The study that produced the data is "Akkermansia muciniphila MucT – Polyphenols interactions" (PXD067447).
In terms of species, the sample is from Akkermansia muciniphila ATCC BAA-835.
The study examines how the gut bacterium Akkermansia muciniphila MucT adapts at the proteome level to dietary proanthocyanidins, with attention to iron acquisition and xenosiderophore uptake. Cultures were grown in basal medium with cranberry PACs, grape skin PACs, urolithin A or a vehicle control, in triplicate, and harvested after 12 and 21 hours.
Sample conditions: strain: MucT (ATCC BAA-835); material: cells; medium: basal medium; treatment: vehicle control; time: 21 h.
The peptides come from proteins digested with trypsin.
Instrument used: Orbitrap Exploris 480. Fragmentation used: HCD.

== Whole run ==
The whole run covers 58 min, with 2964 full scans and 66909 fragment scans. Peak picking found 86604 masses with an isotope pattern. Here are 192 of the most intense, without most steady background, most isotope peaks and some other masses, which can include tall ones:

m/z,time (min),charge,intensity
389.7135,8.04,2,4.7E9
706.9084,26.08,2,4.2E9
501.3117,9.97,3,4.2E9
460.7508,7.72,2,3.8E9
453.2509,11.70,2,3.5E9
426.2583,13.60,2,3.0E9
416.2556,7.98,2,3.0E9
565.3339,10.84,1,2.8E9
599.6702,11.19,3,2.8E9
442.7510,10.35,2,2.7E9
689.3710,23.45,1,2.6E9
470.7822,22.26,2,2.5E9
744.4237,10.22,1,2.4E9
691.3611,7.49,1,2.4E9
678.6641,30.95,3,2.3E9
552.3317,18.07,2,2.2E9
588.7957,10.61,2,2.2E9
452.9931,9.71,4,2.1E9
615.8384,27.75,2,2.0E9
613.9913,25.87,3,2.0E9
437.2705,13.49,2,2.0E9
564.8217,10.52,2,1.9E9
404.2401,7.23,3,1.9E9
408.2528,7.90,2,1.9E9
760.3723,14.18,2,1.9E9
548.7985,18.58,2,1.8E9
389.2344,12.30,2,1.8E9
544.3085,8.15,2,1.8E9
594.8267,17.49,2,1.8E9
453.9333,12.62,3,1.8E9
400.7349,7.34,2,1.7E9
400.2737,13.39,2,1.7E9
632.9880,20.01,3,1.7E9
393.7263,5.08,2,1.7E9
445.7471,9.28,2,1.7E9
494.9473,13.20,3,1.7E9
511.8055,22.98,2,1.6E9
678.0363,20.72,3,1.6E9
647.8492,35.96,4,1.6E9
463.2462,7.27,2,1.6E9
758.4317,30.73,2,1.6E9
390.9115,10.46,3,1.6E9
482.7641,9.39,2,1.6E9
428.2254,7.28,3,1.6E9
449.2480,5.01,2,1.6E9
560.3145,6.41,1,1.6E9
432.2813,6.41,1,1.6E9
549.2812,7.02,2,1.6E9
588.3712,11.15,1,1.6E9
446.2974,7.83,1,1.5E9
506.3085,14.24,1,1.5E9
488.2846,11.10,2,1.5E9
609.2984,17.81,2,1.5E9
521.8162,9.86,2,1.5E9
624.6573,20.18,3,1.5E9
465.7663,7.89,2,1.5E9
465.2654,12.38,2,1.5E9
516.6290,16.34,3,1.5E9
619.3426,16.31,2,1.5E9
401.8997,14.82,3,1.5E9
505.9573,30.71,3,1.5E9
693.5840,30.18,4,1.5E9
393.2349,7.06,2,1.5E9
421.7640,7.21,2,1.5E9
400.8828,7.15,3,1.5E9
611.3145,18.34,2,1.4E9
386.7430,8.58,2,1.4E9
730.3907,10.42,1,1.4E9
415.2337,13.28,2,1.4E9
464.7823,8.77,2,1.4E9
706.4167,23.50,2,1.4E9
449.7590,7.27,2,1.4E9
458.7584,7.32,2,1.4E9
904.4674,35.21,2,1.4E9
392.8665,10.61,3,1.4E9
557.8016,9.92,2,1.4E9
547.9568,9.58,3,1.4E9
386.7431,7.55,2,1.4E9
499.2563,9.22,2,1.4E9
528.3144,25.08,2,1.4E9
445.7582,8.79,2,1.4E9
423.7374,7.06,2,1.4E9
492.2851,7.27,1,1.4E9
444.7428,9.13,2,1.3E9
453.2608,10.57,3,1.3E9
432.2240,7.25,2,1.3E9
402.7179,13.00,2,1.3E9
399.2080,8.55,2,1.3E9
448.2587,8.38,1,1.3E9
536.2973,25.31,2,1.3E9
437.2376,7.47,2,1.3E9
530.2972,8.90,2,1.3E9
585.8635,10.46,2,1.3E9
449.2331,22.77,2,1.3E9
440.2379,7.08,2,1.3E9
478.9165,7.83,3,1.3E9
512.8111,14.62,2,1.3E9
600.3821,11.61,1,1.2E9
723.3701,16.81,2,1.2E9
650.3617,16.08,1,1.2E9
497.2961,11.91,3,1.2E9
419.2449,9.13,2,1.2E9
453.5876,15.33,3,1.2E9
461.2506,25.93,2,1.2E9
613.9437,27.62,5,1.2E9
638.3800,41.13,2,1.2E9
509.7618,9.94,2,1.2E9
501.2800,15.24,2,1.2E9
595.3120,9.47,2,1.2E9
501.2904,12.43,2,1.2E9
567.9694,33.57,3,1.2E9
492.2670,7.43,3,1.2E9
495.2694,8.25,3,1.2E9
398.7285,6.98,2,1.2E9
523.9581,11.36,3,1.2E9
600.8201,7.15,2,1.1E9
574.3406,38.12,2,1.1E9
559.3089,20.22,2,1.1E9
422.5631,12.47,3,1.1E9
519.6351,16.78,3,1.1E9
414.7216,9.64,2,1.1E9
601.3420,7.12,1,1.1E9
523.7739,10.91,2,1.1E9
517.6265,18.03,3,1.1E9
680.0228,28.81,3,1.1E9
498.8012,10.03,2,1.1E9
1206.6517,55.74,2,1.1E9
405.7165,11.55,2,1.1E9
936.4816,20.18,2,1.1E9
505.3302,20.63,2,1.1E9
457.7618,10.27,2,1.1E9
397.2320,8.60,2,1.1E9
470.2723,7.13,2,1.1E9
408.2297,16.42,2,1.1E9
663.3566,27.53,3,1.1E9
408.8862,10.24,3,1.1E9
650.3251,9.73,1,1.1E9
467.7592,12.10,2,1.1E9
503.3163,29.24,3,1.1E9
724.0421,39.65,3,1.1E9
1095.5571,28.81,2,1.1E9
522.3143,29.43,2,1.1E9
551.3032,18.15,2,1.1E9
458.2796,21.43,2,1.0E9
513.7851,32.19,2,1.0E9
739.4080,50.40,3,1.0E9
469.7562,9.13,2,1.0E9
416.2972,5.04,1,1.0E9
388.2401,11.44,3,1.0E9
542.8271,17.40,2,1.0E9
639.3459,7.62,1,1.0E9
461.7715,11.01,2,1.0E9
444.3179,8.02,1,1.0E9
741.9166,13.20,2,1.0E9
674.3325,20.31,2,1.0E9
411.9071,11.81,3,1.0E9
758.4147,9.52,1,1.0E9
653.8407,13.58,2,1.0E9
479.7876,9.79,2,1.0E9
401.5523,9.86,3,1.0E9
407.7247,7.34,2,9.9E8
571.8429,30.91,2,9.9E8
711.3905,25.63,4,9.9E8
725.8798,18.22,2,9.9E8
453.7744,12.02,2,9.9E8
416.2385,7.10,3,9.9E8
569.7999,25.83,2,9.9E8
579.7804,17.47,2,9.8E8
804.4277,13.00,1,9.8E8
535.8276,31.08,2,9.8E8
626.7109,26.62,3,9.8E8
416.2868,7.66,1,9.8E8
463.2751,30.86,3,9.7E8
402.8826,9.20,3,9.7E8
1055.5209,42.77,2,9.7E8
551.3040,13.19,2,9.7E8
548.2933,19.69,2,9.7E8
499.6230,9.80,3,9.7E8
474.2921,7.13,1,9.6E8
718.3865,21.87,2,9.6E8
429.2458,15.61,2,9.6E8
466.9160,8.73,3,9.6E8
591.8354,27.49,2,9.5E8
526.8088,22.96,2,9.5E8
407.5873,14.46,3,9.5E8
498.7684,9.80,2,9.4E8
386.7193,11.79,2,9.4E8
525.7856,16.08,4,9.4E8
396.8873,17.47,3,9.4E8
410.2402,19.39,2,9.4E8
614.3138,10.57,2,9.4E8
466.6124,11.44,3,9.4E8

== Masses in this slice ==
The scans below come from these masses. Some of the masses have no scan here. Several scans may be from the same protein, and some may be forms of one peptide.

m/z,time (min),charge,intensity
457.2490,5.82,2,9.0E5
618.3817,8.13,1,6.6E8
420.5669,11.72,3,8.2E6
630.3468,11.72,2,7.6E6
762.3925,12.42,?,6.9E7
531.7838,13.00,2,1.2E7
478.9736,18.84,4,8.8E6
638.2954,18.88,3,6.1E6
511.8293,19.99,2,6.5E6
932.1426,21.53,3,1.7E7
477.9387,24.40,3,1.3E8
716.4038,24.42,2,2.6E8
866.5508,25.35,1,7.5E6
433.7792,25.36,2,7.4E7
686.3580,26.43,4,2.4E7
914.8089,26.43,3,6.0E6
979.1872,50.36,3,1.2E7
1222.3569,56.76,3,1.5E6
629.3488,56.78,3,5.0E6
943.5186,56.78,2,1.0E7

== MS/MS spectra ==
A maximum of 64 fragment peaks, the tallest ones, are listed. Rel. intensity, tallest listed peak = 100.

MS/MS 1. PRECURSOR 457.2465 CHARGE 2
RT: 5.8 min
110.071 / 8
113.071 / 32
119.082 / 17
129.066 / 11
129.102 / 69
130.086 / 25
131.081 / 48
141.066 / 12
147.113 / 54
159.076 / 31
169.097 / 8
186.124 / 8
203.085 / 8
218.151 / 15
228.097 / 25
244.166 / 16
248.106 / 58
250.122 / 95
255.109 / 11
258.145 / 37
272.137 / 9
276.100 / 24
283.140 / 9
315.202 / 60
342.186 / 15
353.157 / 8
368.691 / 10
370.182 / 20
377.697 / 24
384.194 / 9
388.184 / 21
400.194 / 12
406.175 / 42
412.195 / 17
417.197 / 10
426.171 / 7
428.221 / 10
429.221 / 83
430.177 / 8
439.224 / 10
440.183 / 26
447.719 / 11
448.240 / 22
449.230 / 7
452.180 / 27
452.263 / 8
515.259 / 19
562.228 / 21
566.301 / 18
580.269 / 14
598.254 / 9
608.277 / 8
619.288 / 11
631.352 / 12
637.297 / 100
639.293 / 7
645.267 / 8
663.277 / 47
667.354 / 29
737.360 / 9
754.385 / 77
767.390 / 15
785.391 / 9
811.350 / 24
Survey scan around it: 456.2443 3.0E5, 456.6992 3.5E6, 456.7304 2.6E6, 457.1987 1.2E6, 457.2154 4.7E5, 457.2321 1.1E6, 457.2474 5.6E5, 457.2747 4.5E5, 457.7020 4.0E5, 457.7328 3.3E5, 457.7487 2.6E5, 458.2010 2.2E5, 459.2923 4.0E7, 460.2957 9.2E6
Assignments: -
Rank 1: unknown
Several fragments fit a peptide of similar m/z: GTSTNHPAK/2 at m/z 456.73, with y1 at 147.113, b2 at 159.076, y2 at 218.151, y3 at 315.202, y4 at 452.263, y5 at 566.301, b6 at 598.254, y6 at 667.354, y7 at 754.385

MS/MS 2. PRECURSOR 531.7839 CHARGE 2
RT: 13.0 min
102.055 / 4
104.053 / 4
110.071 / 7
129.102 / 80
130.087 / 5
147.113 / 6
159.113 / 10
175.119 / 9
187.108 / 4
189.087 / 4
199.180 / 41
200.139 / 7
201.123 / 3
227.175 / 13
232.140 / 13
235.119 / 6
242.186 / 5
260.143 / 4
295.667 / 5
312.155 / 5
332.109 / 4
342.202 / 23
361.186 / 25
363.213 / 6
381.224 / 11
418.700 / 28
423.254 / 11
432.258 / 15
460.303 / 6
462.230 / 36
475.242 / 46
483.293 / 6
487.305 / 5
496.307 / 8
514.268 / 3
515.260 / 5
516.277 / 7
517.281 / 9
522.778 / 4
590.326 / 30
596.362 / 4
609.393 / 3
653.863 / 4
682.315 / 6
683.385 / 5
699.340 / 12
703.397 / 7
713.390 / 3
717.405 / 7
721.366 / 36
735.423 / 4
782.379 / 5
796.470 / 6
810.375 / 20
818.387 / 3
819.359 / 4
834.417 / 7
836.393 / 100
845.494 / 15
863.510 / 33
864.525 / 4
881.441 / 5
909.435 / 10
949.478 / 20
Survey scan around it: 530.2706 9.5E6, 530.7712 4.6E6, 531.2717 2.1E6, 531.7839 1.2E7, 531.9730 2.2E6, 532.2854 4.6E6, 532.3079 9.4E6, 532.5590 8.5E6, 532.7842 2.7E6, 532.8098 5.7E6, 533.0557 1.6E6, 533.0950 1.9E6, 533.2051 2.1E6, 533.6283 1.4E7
Assignments: y1 +R at 175.119, y2 +G at 232.140, y3 +E at 361.186, y4 +T at 462.230, y5 +K at 590.326, y5^2 at 295.667, y6 +M at 721.366, y7 +D at 836.393, y7^2 at 418.700, y8 +L at 949.478, y8^2 at 475.242, b2 +IL at 227.175, b3 +D at 342.202, y7-H2O at 818.387, y7-NH3 at 819.359, a2 at 199.180, prec-H2O^2 at 522.778, int(MK) at 260.143, immonium E at 102.055, immonium M at 104.053
Rank 1: ILDMKTEGR, 99%

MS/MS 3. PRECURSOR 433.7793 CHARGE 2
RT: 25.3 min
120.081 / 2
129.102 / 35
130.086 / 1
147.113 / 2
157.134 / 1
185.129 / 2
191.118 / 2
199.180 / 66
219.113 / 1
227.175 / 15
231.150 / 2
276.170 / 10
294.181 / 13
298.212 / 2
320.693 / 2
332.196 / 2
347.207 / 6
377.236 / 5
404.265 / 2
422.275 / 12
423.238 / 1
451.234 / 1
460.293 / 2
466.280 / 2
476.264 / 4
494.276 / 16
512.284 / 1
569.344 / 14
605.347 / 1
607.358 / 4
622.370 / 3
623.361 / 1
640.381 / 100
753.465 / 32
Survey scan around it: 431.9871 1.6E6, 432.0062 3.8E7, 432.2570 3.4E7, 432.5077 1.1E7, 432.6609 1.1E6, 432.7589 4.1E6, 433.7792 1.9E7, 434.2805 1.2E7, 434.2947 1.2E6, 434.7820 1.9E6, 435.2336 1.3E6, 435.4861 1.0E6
Assignments: y1 +K at 147.113, y2 +F at 294.181, y3 +K at 422.275, y4 +F at 569.344, y5 +A at 640.381, y5^2 at 320.693, y6 +I at 753.465, y6^2 at 377.236, b2 +II at 227.175, b3 +A at 298.212, y1-H2O at 129.102, y1-NH3 at 130.086, y2-H2O at 276.170, y3-H2O at 404.265, y5-NH3 at 623.361, a2 at 199.180, int(IA-CO) at 157.134, int(IA) at 185.129, int(AF-CO) at 191.118, int(AF) at 219.113, int(IAF) at 332.196, int(AFK) at 347.207, int(FKF) at 423.238, int(IAFK) at 460.293, int(AFKF) at 494.276, immonium F at 120.081
Rank 1: IIAFKFK, 99%

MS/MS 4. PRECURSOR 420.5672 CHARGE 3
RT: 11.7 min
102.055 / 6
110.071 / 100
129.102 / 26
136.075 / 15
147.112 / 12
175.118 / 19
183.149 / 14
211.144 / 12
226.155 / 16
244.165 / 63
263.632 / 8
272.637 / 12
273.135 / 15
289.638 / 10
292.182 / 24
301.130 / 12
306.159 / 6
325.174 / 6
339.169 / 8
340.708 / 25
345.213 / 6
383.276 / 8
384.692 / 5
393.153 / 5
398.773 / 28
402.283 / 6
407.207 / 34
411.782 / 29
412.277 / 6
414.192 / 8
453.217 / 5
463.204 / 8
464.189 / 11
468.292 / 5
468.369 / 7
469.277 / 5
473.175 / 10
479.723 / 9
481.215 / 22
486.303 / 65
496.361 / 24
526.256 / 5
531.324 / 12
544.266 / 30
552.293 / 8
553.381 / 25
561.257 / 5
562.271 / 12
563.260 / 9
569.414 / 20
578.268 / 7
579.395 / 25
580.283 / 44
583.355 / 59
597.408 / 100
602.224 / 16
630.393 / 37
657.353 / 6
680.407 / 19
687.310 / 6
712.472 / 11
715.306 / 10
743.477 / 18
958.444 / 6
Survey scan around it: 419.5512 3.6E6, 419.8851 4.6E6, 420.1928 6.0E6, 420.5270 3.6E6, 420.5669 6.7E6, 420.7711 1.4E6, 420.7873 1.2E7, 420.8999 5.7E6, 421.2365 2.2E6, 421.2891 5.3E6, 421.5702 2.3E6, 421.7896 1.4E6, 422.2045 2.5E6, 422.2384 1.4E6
Assignments: y1 +R at 175.118, y4 +PTL at 486.303, y5 +P at 583.355, y5^2 at 292.182, y6 +P at 680.407, y6^2 at 340.708, b5 at 481.215, b6 +V at 580.283, b7^2 +P at 339.169, y4-H2O at 468.292, y4-NH3 at 469.277, b4-NH3 at 393.153, b5-H2O at 463.204, b5-NH3 at 464.189, b6-H2O at 562.271, b6-NH3 at 563.260, a5 at 453.217, immonium H at 110.071
Rank 1: QSHGAVPPPTLR, 90%
Likely co-fragmented peptide: HYGDELHTMR/3 at m/z 420.19, with b2 at 301.130, y2 at 306.159, y3 at 407.207, b4 at 473.175, y4 at 544.266, b5 at 602.224, y5 at 657.353, b6 at 715.306, y8 at 958.444

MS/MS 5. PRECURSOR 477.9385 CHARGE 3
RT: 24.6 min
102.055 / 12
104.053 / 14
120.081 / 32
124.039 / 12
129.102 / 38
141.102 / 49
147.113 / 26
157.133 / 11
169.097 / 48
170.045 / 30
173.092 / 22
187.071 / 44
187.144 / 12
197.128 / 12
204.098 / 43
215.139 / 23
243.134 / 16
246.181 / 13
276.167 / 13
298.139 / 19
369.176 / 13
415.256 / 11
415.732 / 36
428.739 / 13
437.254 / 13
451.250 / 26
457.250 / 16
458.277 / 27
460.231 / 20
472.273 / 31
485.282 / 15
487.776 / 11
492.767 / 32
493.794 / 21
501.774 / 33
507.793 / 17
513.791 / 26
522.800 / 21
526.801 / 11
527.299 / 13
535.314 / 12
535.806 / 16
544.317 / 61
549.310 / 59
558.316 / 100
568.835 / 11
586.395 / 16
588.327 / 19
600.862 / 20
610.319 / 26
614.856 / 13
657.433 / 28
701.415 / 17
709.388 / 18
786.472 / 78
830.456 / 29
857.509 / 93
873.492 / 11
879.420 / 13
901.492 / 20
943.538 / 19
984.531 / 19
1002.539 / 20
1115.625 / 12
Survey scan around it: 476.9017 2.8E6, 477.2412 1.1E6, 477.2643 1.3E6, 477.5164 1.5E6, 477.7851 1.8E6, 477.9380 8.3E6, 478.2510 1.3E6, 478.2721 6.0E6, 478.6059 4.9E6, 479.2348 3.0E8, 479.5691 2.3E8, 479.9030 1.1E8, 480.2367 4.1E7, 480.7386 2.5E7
Assignments: y2 +NA at 204.098, b4 at 460.231, b5 +K at 588.327, b6 +L at 701.415, b7 +E at 830.456, b7^2 at 415.732, b8 +I at 943.538, b8^2 at 472.273, b9^2 +T at 522.800, b10 +A at 1115.625, b10^2 at 558.316, b11^2 +I at 614.856, y2-NH3 at 187.071, b9-H2O^2 at 513.791, b10-H2O^2 at 549.310, immonium E at 102.055, immonium M at 104.053
Rank 1: RAMTKLEITAINA, 99%

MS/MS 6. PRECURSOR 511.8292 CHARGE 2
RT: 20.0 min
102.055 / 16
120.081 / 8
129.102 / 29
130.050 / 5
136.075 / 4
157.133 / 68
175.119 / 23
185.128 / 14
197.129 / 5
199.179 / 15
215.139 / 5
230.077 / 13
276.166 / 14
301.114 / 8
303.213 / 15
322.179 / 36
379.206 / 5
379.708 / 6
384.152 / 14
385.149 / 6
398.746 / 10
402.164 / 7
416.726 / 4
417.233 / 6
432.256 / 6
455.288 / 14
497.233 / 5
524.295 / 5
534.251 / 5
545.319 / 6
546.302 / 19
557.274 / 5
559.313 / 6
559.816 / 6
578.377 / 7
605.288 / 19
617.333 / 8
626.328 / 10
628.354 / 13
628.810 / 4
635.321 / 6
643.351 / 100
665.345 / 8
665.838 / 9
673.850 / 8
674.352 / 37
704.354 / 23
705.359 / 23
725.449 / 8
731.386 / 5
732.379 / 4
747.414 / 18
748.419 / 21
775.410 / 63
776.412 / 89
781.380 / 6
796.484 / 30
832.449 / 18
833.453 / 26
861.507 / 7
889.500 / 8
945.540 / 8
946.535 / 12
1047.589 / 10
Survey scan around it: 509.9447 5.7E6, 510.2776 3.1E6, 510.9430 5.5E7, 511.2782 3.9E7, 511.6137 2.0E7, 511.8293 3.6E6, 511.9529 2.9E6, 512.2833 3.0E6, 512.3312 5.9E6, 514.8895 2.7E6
Compared with scan 3, the neutral mass is about 156.10 Da heavier. Moved by the same mass, divided by the ion's charge: that scan's y1 to 303.213 (y2 here), y3 to 578.377 (y4 here), y4 to 725.449 (y5 here), y5 to 796.484 (y6 here), y5^2 to 398.746 (y6^2 here).
Assignments: y1 +R at 175.119, y2 +K at 303.213, y4 +KF at 578.377, y5 +F at 725.449, y6 +A at 796.484, y6^2 at 398.746, y7^2 +I at 455.288, a2 at 199.179, immonium F at 120.081
Rank 1: IIAFKFKR, 90%
Likely co-fragmented peptide: AINDATIKVAEETR/3 at m/z 510.94, with b2 at 185.128, y2 at 276.166, y4 at 534.251, y5 at 605.288, y6 at 704.354, y7 at 832.449, y8 at 945.540

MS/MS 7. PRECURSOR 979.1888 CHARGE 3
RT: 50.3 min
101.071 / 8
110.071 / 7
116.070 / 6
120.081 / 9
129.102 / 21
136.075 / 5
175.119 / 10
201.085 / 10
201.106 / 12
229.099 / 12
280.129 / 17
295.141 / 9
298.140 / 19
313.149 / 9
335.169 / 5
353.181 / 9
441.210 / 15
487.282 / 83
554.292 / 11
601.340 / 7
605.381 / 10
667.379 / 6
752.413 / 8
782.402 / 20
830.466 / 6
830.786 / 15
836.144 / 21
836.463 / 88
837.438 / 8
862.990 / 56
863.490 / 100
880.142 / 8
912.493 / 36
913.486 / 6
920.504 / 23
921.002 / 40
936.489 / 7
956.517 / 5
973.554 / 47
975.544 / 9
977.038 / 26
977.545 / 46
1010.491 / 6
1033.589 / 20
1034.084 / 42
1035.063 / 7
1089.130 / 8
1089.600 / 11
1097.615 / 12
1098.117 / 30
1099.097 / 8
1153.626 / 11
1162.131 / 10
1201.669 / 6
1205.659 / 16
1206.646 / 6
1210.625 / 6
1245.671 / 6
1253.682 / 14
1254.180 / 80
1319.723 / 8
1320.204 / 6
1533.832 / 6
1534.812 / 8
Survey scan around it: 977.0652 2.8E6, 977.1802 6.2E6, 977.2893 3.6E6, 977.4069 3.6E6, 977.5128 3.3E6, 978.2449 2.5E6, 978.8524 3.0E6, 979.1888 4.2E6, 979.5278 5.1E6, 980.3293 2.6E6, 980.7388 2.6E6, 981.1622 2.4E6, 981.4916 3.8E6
Assignments: y1 +R at 175.119, y5 at 605.381, y8 +PRD at 973.554, y8^2 at 487.282, y10 +LD at 1201.669, y10^2 at 601.340, y15^2 at 862.990, y16^2 +D at 920.504, y17^2 +L at 977.038, y18^2 +L at 1033.589, y19^2 +Q(+0.98) at 1098.117, y20^2 +Q at 1162.131, y21^2 +S at 1205.659, y22^2 +P at 1254.180, y23^2 +M at 1319.723, y23^3 at 880.142, y24^3 +P at 912.493, b2 +EA at 201.085, b3 +P at 298.140, y8-NH3 at 956.517, y19-NH3^2 at 1089.600, y20-NH3^2 at 1153.626, y22-NH3^2 at 1245.671, b3-H2O at 280.129, int(PM-CO) at 201.106, int(PM) at 229.099, int(PSQ-H2O) at 295.141, int(PSQ) at 313.149, immonium Q at 101.071, immonium F at 120.081, y15^2 iso1 at 863.490, y16^2 iso1 at 921.002, y17^2 iso1 at 977.545, y18^2 iso1 at 1034.084
Rank 1: EAPMPSQQ(+0.98)LLDPVVLDLDPRDFAVIR, 40% or EAPMPSQ(+0.98)QLLDPVVLDLDPRDFAVIR, 30% or EAPMPSQQLLDPVVLDLDPRDFAVIR selected as M+1, 15%

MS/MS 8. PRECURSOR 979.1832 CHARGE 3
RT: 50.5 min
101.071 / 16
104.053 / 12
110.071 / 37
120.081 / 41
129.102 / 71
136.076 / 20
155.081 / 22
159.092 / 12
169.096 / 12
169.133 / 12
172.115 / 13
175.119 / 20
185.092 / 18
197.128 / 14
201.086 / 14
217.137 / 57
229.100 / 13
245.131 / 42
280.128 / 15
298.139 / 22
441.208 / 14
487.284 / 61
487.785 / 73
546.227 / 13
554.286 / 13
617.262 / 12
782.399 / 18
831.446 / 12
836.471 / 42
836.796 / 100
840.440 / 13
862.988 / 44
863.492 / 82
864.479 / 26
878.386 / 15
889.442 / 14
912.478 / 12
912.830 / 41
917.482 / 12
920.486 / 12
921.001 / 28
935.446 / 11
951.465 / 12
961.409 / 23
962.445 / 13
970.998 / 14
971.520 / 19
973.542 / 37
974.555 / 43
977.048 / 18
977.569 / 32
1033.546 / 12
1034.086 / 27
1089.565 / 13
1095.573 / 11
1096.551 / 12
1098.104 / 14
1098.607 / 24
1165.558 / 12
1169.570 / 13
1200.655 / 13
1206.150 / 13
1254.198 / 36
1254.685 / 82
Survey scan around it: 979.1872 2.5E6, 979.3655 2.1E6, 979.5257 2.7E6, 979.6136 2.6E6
Assignments: y1 +R at 175.119, y8 at 973.542, y8^2 at 487.284, y15^2 at 862.988, y16^2 +D at 920.486, y17^2 +L at 977.048, y19^2 +Q(+0.98)L at 1098.104, y22^2 +PSQ at 1254.198, b2 +EA at 201.086, b3 +P at 298.139, b10 at 1096.551, b3-H2O at 280.128, immonium Q at 101.071, immonium M at 104.053, immonium F at 120.081, y8^2 iso1 at 487.785, y15^2 iso1 at 863.492, y19^2 iso1 at 1098.607
Rank 1: EAPMPSQQ(+0.98)LLDPVVLDLDPRDFAVIR, 70%

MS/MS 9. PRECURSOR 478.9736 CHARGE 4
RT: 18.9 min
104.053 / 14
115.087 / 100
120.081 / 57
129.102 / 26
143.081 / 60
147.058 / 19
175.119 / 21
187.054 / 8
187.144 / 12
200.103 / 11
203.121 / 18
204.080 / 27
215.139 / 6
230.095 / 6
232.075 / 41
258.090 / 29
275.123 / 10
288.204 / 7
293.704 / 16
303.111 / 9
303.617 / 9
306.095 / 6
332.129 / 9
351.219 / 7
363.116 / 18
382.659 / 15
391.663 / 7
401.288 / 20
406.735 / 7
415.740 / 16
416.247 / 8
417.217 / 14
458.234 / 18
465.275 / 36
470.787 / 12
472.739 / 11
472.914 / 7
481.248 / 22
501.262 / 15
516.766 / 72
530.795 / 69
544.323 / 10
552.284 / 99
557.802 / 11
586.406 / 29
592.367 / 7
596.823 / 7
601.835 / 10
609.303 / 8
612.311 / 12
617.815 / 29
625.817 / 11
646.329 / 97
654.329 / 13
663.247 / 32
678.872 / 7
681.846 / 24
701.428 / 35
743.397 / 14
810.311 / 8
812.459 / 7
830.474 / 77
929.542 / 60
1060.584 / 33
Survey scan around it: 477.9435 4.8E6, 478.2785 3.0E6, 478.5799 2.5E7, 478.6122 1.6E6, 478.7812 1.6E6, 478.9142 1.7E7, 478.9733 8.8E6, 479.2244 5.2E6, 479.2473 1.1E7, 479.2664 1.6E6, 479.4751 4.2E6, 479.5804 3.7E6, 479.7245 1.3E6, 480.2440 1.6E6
Assignments: y1 +R at 175.119, y6^2 at 417.217, y7^2 +Q at 481.248, y8^2 +A at 516.766, y9^2 +A at 552.284, y10^2 +F at 625.817, y11^2 +G at 654.329, b2 +HH at 275.123, b5^2 +DTD at 303.617, b6 +G at 663.247, b6^2 at 332.129, b7 +F at 810.311, y7-NH3^2 at 472.739, immonium M at 104.053, immonium F at 120.081
Rank 1: HHDTDGFAAQELEMRR, 99%

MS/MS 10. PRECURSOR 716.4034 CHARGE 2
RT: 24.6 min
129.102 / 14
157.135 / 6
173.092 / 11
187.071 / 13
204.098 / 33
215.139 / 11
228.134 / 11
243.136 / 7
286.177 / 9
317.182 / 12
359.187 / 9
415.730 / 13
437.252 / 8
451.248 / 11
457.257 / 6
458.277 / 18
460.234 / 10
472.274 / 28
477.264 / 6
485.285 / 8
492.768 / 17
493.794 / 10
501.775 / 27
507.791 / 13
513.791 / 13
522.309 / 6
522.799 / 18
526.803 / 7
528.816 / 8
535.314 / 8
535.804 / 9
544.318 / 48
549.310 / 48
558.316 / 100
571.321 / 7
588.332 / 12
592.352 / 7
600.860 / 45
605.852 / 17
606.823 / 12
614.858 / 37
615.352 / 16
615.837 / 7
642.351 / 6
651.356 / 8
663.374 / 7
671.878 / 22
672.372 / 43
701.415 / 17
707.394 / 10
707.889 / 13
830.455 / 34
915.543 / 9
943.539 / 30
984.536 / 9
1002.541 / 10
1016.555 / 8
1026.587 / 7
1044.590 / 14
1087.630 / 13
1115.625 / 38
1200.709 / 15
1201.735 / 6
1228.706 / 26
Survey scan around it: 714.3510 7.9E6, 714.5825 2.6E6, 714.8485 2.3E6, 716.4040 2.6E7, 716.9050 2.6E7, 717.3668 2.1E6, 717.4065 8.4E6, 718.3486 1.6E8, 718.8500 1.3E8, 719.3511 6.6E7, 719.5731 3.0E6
Same neutral mass as scan 5, in a different charge state and at about the same time. Shared peaks include that scan's b7^2, b8, b8^2, b9^2, b10, b10^2, b11^2 and y2.
Assignments: y2 +NA at 204.098, y3 +I at 317.182, b3 +RAM at 359.187, b4 +T at 460.234, b5 +K at 588.332, b6 +L at 701.415, b7 +E at 830.455, b7^2 at 415.730, b8 +I at 943.539, b8^2 at 472.274, b9 +T at 1044.590, b9^2 at 522.799, b10 +A at 1115.625, b10^2 at 558.316, b11 +I at 1228.706, b11^2 at 614.858, b12^2 +N at 671.878, y2-NH3 at 187.071, b9-H2O^2 at 513.791, b10-H2O^2 at 549.310, b11-H2O^2 at 605.852, a8 at 915.543, a10 at 1087.630, a11 at 1200.709, prec-H2O^2 at 707.394, prec-NH3^2 at 707.889, int(TA) at 173.092, int(IT) at 215.139, int(IN) at 228.134, int(LE) at 243.136, int(ITA) at 286.177
Rank 1: RAMTKLEITAINA, 99%

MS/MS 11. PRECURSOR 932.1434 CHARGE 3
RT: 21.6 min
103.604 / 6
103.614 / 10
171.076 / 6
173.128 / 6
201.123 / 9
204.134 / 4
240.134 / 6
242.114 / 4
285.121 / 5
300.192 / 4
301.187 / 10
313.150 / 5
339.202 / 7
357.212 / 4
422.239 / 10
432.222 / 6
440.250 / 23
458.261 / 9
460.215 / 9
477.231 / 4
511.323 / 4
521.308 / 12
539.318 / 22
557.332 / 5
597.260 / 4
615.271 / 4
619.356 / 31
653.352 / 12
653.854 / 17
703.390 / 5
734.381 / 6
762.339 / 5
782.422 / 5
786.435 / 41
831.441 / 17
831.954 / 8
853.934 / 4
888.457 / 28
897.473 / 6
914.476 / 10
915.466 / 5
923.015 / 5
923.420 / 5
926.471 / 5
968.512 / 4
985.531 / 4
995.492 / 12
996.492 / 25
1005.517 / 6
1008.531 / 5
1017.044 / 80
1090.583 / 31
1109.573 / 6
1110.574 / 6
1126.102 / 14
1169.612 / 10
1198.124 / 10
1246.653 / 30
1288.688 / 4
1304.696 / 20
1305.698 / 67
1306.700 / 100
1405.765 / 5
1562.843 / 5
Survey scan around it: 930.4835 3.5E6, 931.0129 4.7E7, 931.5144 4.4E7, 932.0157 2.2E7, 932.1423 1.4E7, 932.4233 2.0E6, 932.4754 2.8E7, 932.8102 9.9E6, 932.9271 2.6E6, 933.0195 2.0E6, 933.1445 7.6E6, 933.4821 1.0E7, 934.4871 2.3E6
Assignments: y8 at 786.435, y10 +AQ at 985.531, y19^2 at 897.473, y21^2 +AA at 968.512, y22^2 +P at 1017.044, y23^2 +F at 1090.583, y24^2 +A at 1126.102, y25^2 +S at 1169.612, y26^2 +G at 1198.124, y27^2 +P at 1246.653, b7 at 615.271, b8 +F at 762.339, y2-NH3 at 201.123, y19-H2O^2 at 888.457, y22-NH3^2 at 1008.531, b2-H2O at 171.076, b3-H2O at 285.121, b7-H2O at 597.260, b22-NH3^2 at 996.492, prec-NH3^3 at 926.471, int(PAA) at 240.134, int(PGS) at 242.114, int(TNP) at 313.150
Rank 1: STNPGSAFPAAARPAPASSAAQPPLSSSAK, 90%

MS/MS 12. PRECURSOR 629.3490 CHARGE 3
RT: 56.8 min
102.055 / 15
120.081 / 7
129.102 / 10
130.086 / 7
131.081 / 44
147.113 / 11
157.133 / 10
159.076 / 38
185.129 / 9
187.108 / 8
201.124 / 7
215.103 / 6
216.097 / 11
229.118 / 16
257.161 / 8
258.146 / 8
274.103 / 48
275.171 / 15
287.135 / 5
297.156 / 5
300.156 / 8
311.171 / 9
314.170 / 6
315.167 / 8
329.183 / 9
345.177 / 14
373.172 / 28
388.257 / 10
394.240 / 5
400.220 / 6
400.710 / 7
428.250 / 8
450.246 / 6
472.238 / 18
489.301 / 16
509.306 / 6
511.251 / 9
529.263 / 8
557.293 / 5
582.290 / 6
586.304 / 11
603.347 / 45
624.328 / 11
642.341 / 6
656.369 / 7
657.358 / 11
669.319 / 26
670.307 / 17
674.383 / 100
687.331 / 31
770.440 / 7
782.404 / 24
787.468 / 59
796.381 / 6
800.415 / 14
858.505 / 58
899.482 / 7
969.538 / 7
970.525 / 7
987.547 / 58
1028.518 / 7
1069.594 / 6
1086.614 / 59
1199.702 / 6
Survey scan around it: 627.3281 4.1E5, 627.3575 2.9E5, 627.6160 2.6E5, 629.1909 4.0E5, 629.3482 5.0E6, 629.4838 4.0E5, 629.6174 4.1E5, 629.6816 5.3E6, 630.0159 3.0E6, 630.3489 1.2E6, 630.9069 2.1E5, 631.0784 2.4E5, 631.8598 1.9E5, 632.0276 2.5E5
Assignments: y1 +K at 147.113, y2 +Q at 275.171, y3 +L at 388.257, y4 +T at 489.301, y5 +N at 603.347, y6 +A at 674.383, y7 +I at 787.468, y7^2 at 394.240, y8 +A at 858.505, y9 +E at 987.547, y10 +V at 1086.614, y11 +I at 1199.702, b2 +SA at 159.076, b3 +D at 274.103, b4 +V at 373.172, b5 +V at 472.238, b7 +NT at 687.331, b8 +I at 800.415, b9 +V at 899.482, b10 +E at 1028.518, y1-H2O at 129.102, y1-NH3 at 130.086, y2-H2O at 257.161, y2-NH3 at 258.146, y6-H2O at 656.369, y6-NH3 at 657.358, y6-NH3^2 at 329.183, y7-NH3 at 770.440, y9-H2O at 969.538, y9-NH3 at 970.525, y10-NH3 at 1069.594, b7-H2O at 669.319, b7-NH3 at 670.307, b8-H2O at 782.404, a2 at 131.081, a4 at 345.177, int(AI-CO) at 157.133, int(AI) at 185.129, int(DV-CO) at 187.108, int(VE-CO) at 201.124, int(DV) at 215.103, int(NT) at 216.097, int(VE) at 229.118, int(ANT) at 287.135, int(VNT-H2O) at 297.156, int(VEA) at 300.156, int(DVV) at 314.170, int(VNT) at 315.167, int(IANT) at 400.220, int(VNTI) at 428.250, immonium E at 102.055
Rank 1: SADVVNTIVEAIANTLQK, 99%

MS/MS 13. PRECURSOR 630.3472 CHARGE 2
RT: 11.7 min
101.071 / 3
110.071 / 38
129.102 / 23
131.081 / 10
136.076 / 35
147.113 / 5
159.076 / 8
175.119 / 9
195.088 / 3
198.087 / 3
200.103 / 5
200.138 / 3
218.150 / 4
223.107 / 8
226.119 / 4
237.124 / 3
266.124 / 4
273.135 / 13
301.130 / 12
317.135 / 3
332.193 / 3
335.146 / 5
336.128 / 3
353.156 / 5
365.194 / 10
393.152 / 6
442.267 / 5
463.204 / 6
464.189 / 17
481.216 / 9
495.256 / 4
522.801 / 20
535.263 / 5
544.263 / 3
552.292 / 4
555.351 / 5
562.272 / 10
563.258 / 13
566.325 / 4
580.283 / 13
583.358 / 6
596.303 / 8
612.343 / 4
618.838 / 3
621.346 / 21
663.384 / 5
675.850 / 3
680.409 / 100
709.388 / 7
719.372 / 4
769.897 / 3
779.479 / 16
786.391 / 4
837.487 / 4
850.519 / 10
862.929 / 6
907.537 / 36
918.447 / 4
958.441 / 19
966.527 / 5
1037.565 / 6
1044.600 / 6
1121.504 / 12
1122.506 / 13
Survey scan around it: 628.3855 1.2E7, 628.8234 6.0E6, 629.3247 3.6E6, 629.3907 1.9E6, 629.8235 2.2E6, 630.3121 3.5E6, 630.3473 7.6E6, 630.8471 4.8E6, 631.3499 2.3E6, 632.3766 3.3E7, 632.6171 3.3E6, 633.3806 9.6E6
Same neutral mass as scan 4, in a different charge state and at about the same time. The peaks in common include scan 4's b5, b6, y1, y5 and y6.
Assignments: y1 +R at 175.119, y5 at 583.358, y6 +P at 680.409, y7 +V at 779.479, y8 +A at 850.519, y9 +G at 907.537, y10 +H at 1044.600, y10^2 at 522.801, y11^2 +S at 566.325, b3 +QSH at 353.156, b5 +GA at 481.216, b6 +V at 580.283, y6-NH3 at 663.384, y6-NH3^2 at 332.193, b2-H2O at 198.087, b3-H2O at 335.146, b3-NH3 at 336.128, b4-NH3 at 393.152, b5-H2O at 463.204, b5-NH3 at 464.189, b6-H2O at 562.272, b6-NH3 at 563.258, a1 at 101.071, a6 at 552.292, prec-H2O^2 at 621.346, int(HG) at 195.088, int(HGA) at 266.124, int(HGAV) at 365.194, immonium H at 110.071
Rank 1: QSHGAVPPPTLR, 99%
Likely co-fragmented peptide: ASYTNKQGETSNAQAEKITYNAK/4 at m/z 630.06, with y1 at 147.113, b2 at 159.076, y2 at 218.150, y4 at 495.256, y5 at 596.303, y6 at 709.388, y7 at 837.487, y8 at 966.527, y9 at 1037.565

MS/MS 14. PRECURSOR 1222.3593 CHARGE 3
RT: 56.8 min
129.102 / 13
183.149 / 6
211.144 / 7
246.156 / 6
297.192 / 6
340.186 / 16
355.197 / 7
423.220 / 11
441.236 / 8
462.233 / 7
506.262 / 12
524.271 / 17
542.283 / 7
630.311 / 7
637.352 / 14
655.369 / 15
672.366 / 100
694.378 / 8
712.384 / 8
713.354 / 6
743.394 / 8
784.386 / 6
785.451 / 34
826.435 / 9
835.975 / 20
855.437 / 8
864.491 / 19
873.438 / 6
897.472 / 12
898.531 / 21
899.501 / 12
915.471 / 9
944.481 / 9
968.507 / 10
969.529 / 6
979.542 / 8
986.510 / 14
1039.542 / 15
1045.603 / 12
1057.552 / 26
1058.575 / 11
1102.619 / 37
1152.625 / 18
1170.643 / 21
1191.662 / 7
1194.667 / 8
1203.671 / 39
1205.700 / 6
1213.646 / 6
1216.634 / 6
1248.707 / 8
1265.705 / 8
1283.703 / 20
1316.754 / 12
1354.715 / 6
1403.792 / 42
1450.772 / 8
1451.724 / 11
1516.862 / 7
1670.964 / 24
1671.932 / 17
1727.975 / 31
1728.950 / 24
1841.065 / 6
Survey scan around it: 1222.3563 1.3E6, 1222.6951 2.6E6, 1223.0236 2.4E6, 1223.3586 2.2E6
Assignments: y2 +AR at 246.156, y4 +SE at 462.233, y7 +LPL at 785.451, y8 +L at 898.531, y9 +F at 1045.603, y10 +G at 1102.619, y11 +T at 1203.671, y12 +I at 1316.754, y13 +S at 1403.792, y14 +I at 1516.862, y16 +PG at 1670.964, y16^2 at 835.975, y17 +G at 1727.975, y17^2 at 864.491, y18 +I at 1841.065, y23^2 at 1191.662, b7 at 672.366, b8 +A at 743.394, b10 +TA at 915.471, b11 +A at 986.510, b12 +A at 1057.552, b13 +L at 1170.643, b14 +I at 1283.703, b9-H2O at 826.435, b10-H2O at 897.472, b11-H2O at 968.507, b12-H2O at 1039.542, b13-H2O at 1152.625, b14-H2O at 1265.705, int(IP-CO) at 183.149, int(IP) at 211.144, int(PIE) at 340.186, int(PGIS) at 355.197, int(PIET) at 441.236, int(PIETT) at 542.283, int(PIETTI) at 655.369
Rank 1: ISALTDAATAAALIPIETTIGPGISITGFLLPLSEAR, 99%

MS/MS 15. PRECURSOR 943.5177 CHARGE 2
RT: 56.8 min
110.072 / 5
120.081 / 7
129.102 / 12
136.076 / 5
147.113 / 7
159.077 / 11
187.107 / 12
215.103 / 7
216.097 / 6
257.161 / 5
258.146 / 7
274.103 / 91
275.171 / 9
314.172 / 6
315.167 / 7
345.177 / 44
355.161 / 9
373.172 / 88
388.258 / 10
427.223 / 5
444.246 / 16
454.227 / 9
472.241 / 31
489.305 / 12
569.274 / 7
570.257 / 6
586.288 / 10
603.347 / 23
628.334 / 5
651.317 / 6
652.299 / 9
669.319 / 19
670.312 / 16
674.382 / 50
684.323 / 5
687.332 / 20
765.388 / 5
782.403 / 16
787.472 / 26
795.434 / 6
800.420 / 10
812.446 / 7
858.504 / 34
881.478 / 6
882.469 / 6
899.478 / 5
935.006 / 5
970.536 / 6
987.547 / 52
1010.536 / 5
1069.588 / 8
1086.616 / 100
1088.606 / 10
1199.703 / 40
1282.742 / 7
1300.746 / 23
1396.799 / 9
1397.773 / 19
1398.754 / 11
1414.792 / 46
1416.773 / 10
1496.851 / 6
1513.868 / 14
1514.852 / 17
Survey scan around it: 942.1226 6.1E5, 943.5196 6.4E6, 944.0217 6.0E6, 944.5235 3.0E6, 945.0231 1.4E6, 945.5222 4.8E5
Same neutral mass as scan 12, at another charge and at about the same time. Shared peaks include that scan's y4, y5, y6, y7, y8, y9, y10 and y11.
Assignments: y1 +K at 147.113, y2 +Q at 275.171, y3 +L at 388.258, y4 +T at 489.305, y5 +N at 603.347, y6 +A at 674.382, y7 +I at 787.472, y8 +A at 858.504, y9 +E at 987.547, y10 +V at 1086.616, y11 +I at 1199.703, y12 +T at 1300.746, y13 +N at 1414.792, y14 +V at 1513.868, b2 +SA at 159.077, b3 +D at 274.103, b4 +V at 373.172, b5 +V at 472.241, b6 +N at 586.288, b7 +T at 687.332, b8 +I at 800.420, b9 +V at 899.478, y1-H2O at 129.102, y2-H2O at 257.161, y2-NH3 at 258.146, y10-NH3 at 1069.588, y12-H2O at 1282.742, y13-NH3 at 1397.773, y14-NH3 at 1496.851, b4-H2O at 355.161, b5-H2O at 454.227, b7-H2O at 669.319, b7-NH3 at 670.312, b8-H2O at 782.403, b9-H2O at 881.478, b9-NH3 at 882.469, a4 at 345.177, a5 at 444.246, prec-NH3^2 at 935.006, int(DV-CO) at 187.107, int(DV) at 215.103, int(NT) at 216.097, int(DVV) at 314.172, int(VNT) at 315.167
Rank 1: SADVVNTIVEAIANTLQK, 99%

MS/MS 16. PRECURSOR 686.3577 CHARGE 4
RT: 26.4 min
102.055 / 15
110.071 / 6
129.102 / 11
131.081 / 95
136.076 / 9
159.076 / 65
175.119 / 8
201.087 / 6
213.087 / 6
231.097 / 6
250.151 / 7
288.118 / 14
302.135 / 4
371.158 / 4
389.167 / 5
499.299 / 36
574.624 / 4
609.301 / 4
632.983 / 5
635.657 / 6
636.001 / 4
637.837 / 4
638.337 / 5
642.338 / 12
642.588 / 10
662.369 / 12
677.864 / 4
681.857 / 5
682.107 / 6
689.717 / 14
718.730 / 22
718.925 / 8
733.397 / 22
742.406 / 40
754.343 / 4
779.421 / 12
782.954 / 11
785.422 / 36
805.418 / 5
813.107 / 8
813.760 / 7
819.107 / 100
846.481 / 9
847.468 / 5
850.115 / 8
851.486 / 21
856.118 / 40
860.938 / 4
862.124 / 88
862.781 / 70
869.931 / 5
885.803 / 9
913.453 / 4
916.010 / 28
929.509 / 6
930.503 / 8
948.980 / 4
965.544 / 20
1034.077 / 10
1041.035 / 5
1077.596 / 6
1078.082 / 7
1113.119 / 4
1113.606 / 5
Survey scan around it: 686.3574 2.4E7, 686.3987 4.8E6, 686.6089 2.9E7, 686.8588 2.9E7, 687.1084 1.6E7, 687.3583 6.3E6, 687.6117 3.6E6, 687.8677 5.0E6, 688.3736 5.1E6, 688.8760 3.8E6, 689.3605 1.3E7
Assignments: y1 +R at 175.119, y4 +PQV at 499.299, y4^2 at 250.151, y5 +Y at 662.369, y6 +A at 733.397, y7 +L at 846.481, y12^2 at 718.925, y13^2 +Q at 782.954, y14^2 +H at 851.486, y15^2 +E at 916.010, y16^2 +V at 965.544, y17^2 +H at 1034.077, y17^3 at 689.717, y18^2 +S at 1077.596, y18^3 at 718.730, y19^2 +A at 1113.119, y19^3 at 742.406, y20^3 +E at 785.422, y21^3 +T at 819.107, y22^3 +E at 862.124, y23^3 +A at 885.803, b2 +SA at 159.076, b3 +E at 288.118, b4 +T at 389.167, b16^2 at 913.453, b16^3 at 609.301, b17^2 +A at 948.980, b17^3 at 632.983, b19^2 +LA at 1041.035, b4-H2O at 371.158, a2 at 131.081, prec-H2O^4 at 681.857, prec-NH3^4 at 682.107, int(AE) at 201.087, int(ET-H2O) at 213.087, int(ET) at 231.097, int(AET) at 302.135, immonium E at 102.055, immonium H at 110.071, immonium Y at 136.076
Rank 1: SAETEASHVEHQIRLHALAYPQVR, 85% or SAETEASHVEHQLRLHALAYPQVR, 15%
The sequence fits with Ile and with Leu.

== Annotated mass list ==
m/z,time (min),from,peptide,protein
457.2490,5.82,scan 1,not assigned,-
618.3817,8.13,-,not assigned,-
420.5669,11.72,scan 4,QSHGAVPPPTLR,mutL
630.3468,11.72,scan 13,QSHGAVPPPTLR,mutL
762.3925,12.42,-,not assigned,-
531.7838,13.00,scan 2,ILDMKTEGR,priA
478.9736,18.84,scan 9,HHDTDGFAAQELEMRR,priA
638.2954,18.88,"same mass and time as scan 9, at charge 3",HHDTDGFAAQELEMRR,priA
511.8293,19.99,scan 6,IIAFKFKR,rplU
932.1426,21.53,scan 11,STNPGSAFPAAARPAPASSAAQPPLSSSAK,mutL
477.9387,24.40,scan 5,RAMTKLEITAINA,rplU
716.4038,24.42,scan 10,RAMTKLEITAINA,rplU
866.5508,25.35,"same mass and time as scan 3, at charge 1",IIAFKFK,rplU
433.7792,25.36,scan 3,IIAFKFK,rplU
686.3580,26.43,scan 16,SAETEASHVEHQIRLHALAYPQVR,mutL
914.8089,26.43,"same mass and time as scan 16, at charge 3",SAETEASHVEHQIRLHALAYPQVR,mutL
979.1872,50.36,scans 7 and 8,EAPMPSQQ(+0.98)LLDPVVLDLDPRDFAVIR (uncertain),"mutL, if the peptide is right"
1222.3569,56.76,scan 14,ISALTDAATAAALIPIETTIGPGISITGFLLPLSEAR,mutL
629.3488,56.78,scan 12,SADVVNTIVEAIANTLQK,mutL
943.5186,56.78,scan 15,SADVVNTIVEAIANTLQK,mutL

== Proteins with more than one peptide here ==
- Scans 2 and 9: 2 peptides of Replication restart protein PriA (priA, B2ULA1). These scans cover residues 397-405 and 621-636 of its 738 residues.
- Scans 3, 5, 6 and 10: 3 peptides of Large ribosomal subunit protein bL21 (rplU, B2UNV2). These scans cover residues 74-81 and 93-105 of its 105 residues.
- Scans 4, 7, 11, 12, 13, 14, 15 and 16: 6 peptides of DNA mismatch repair protein MutL (mutL, B2ULE2). These scans cover residues 163-186, 209-245, 311-328, 363-404 and 487-512 of its 633 residues. Scan 8 may belong here too.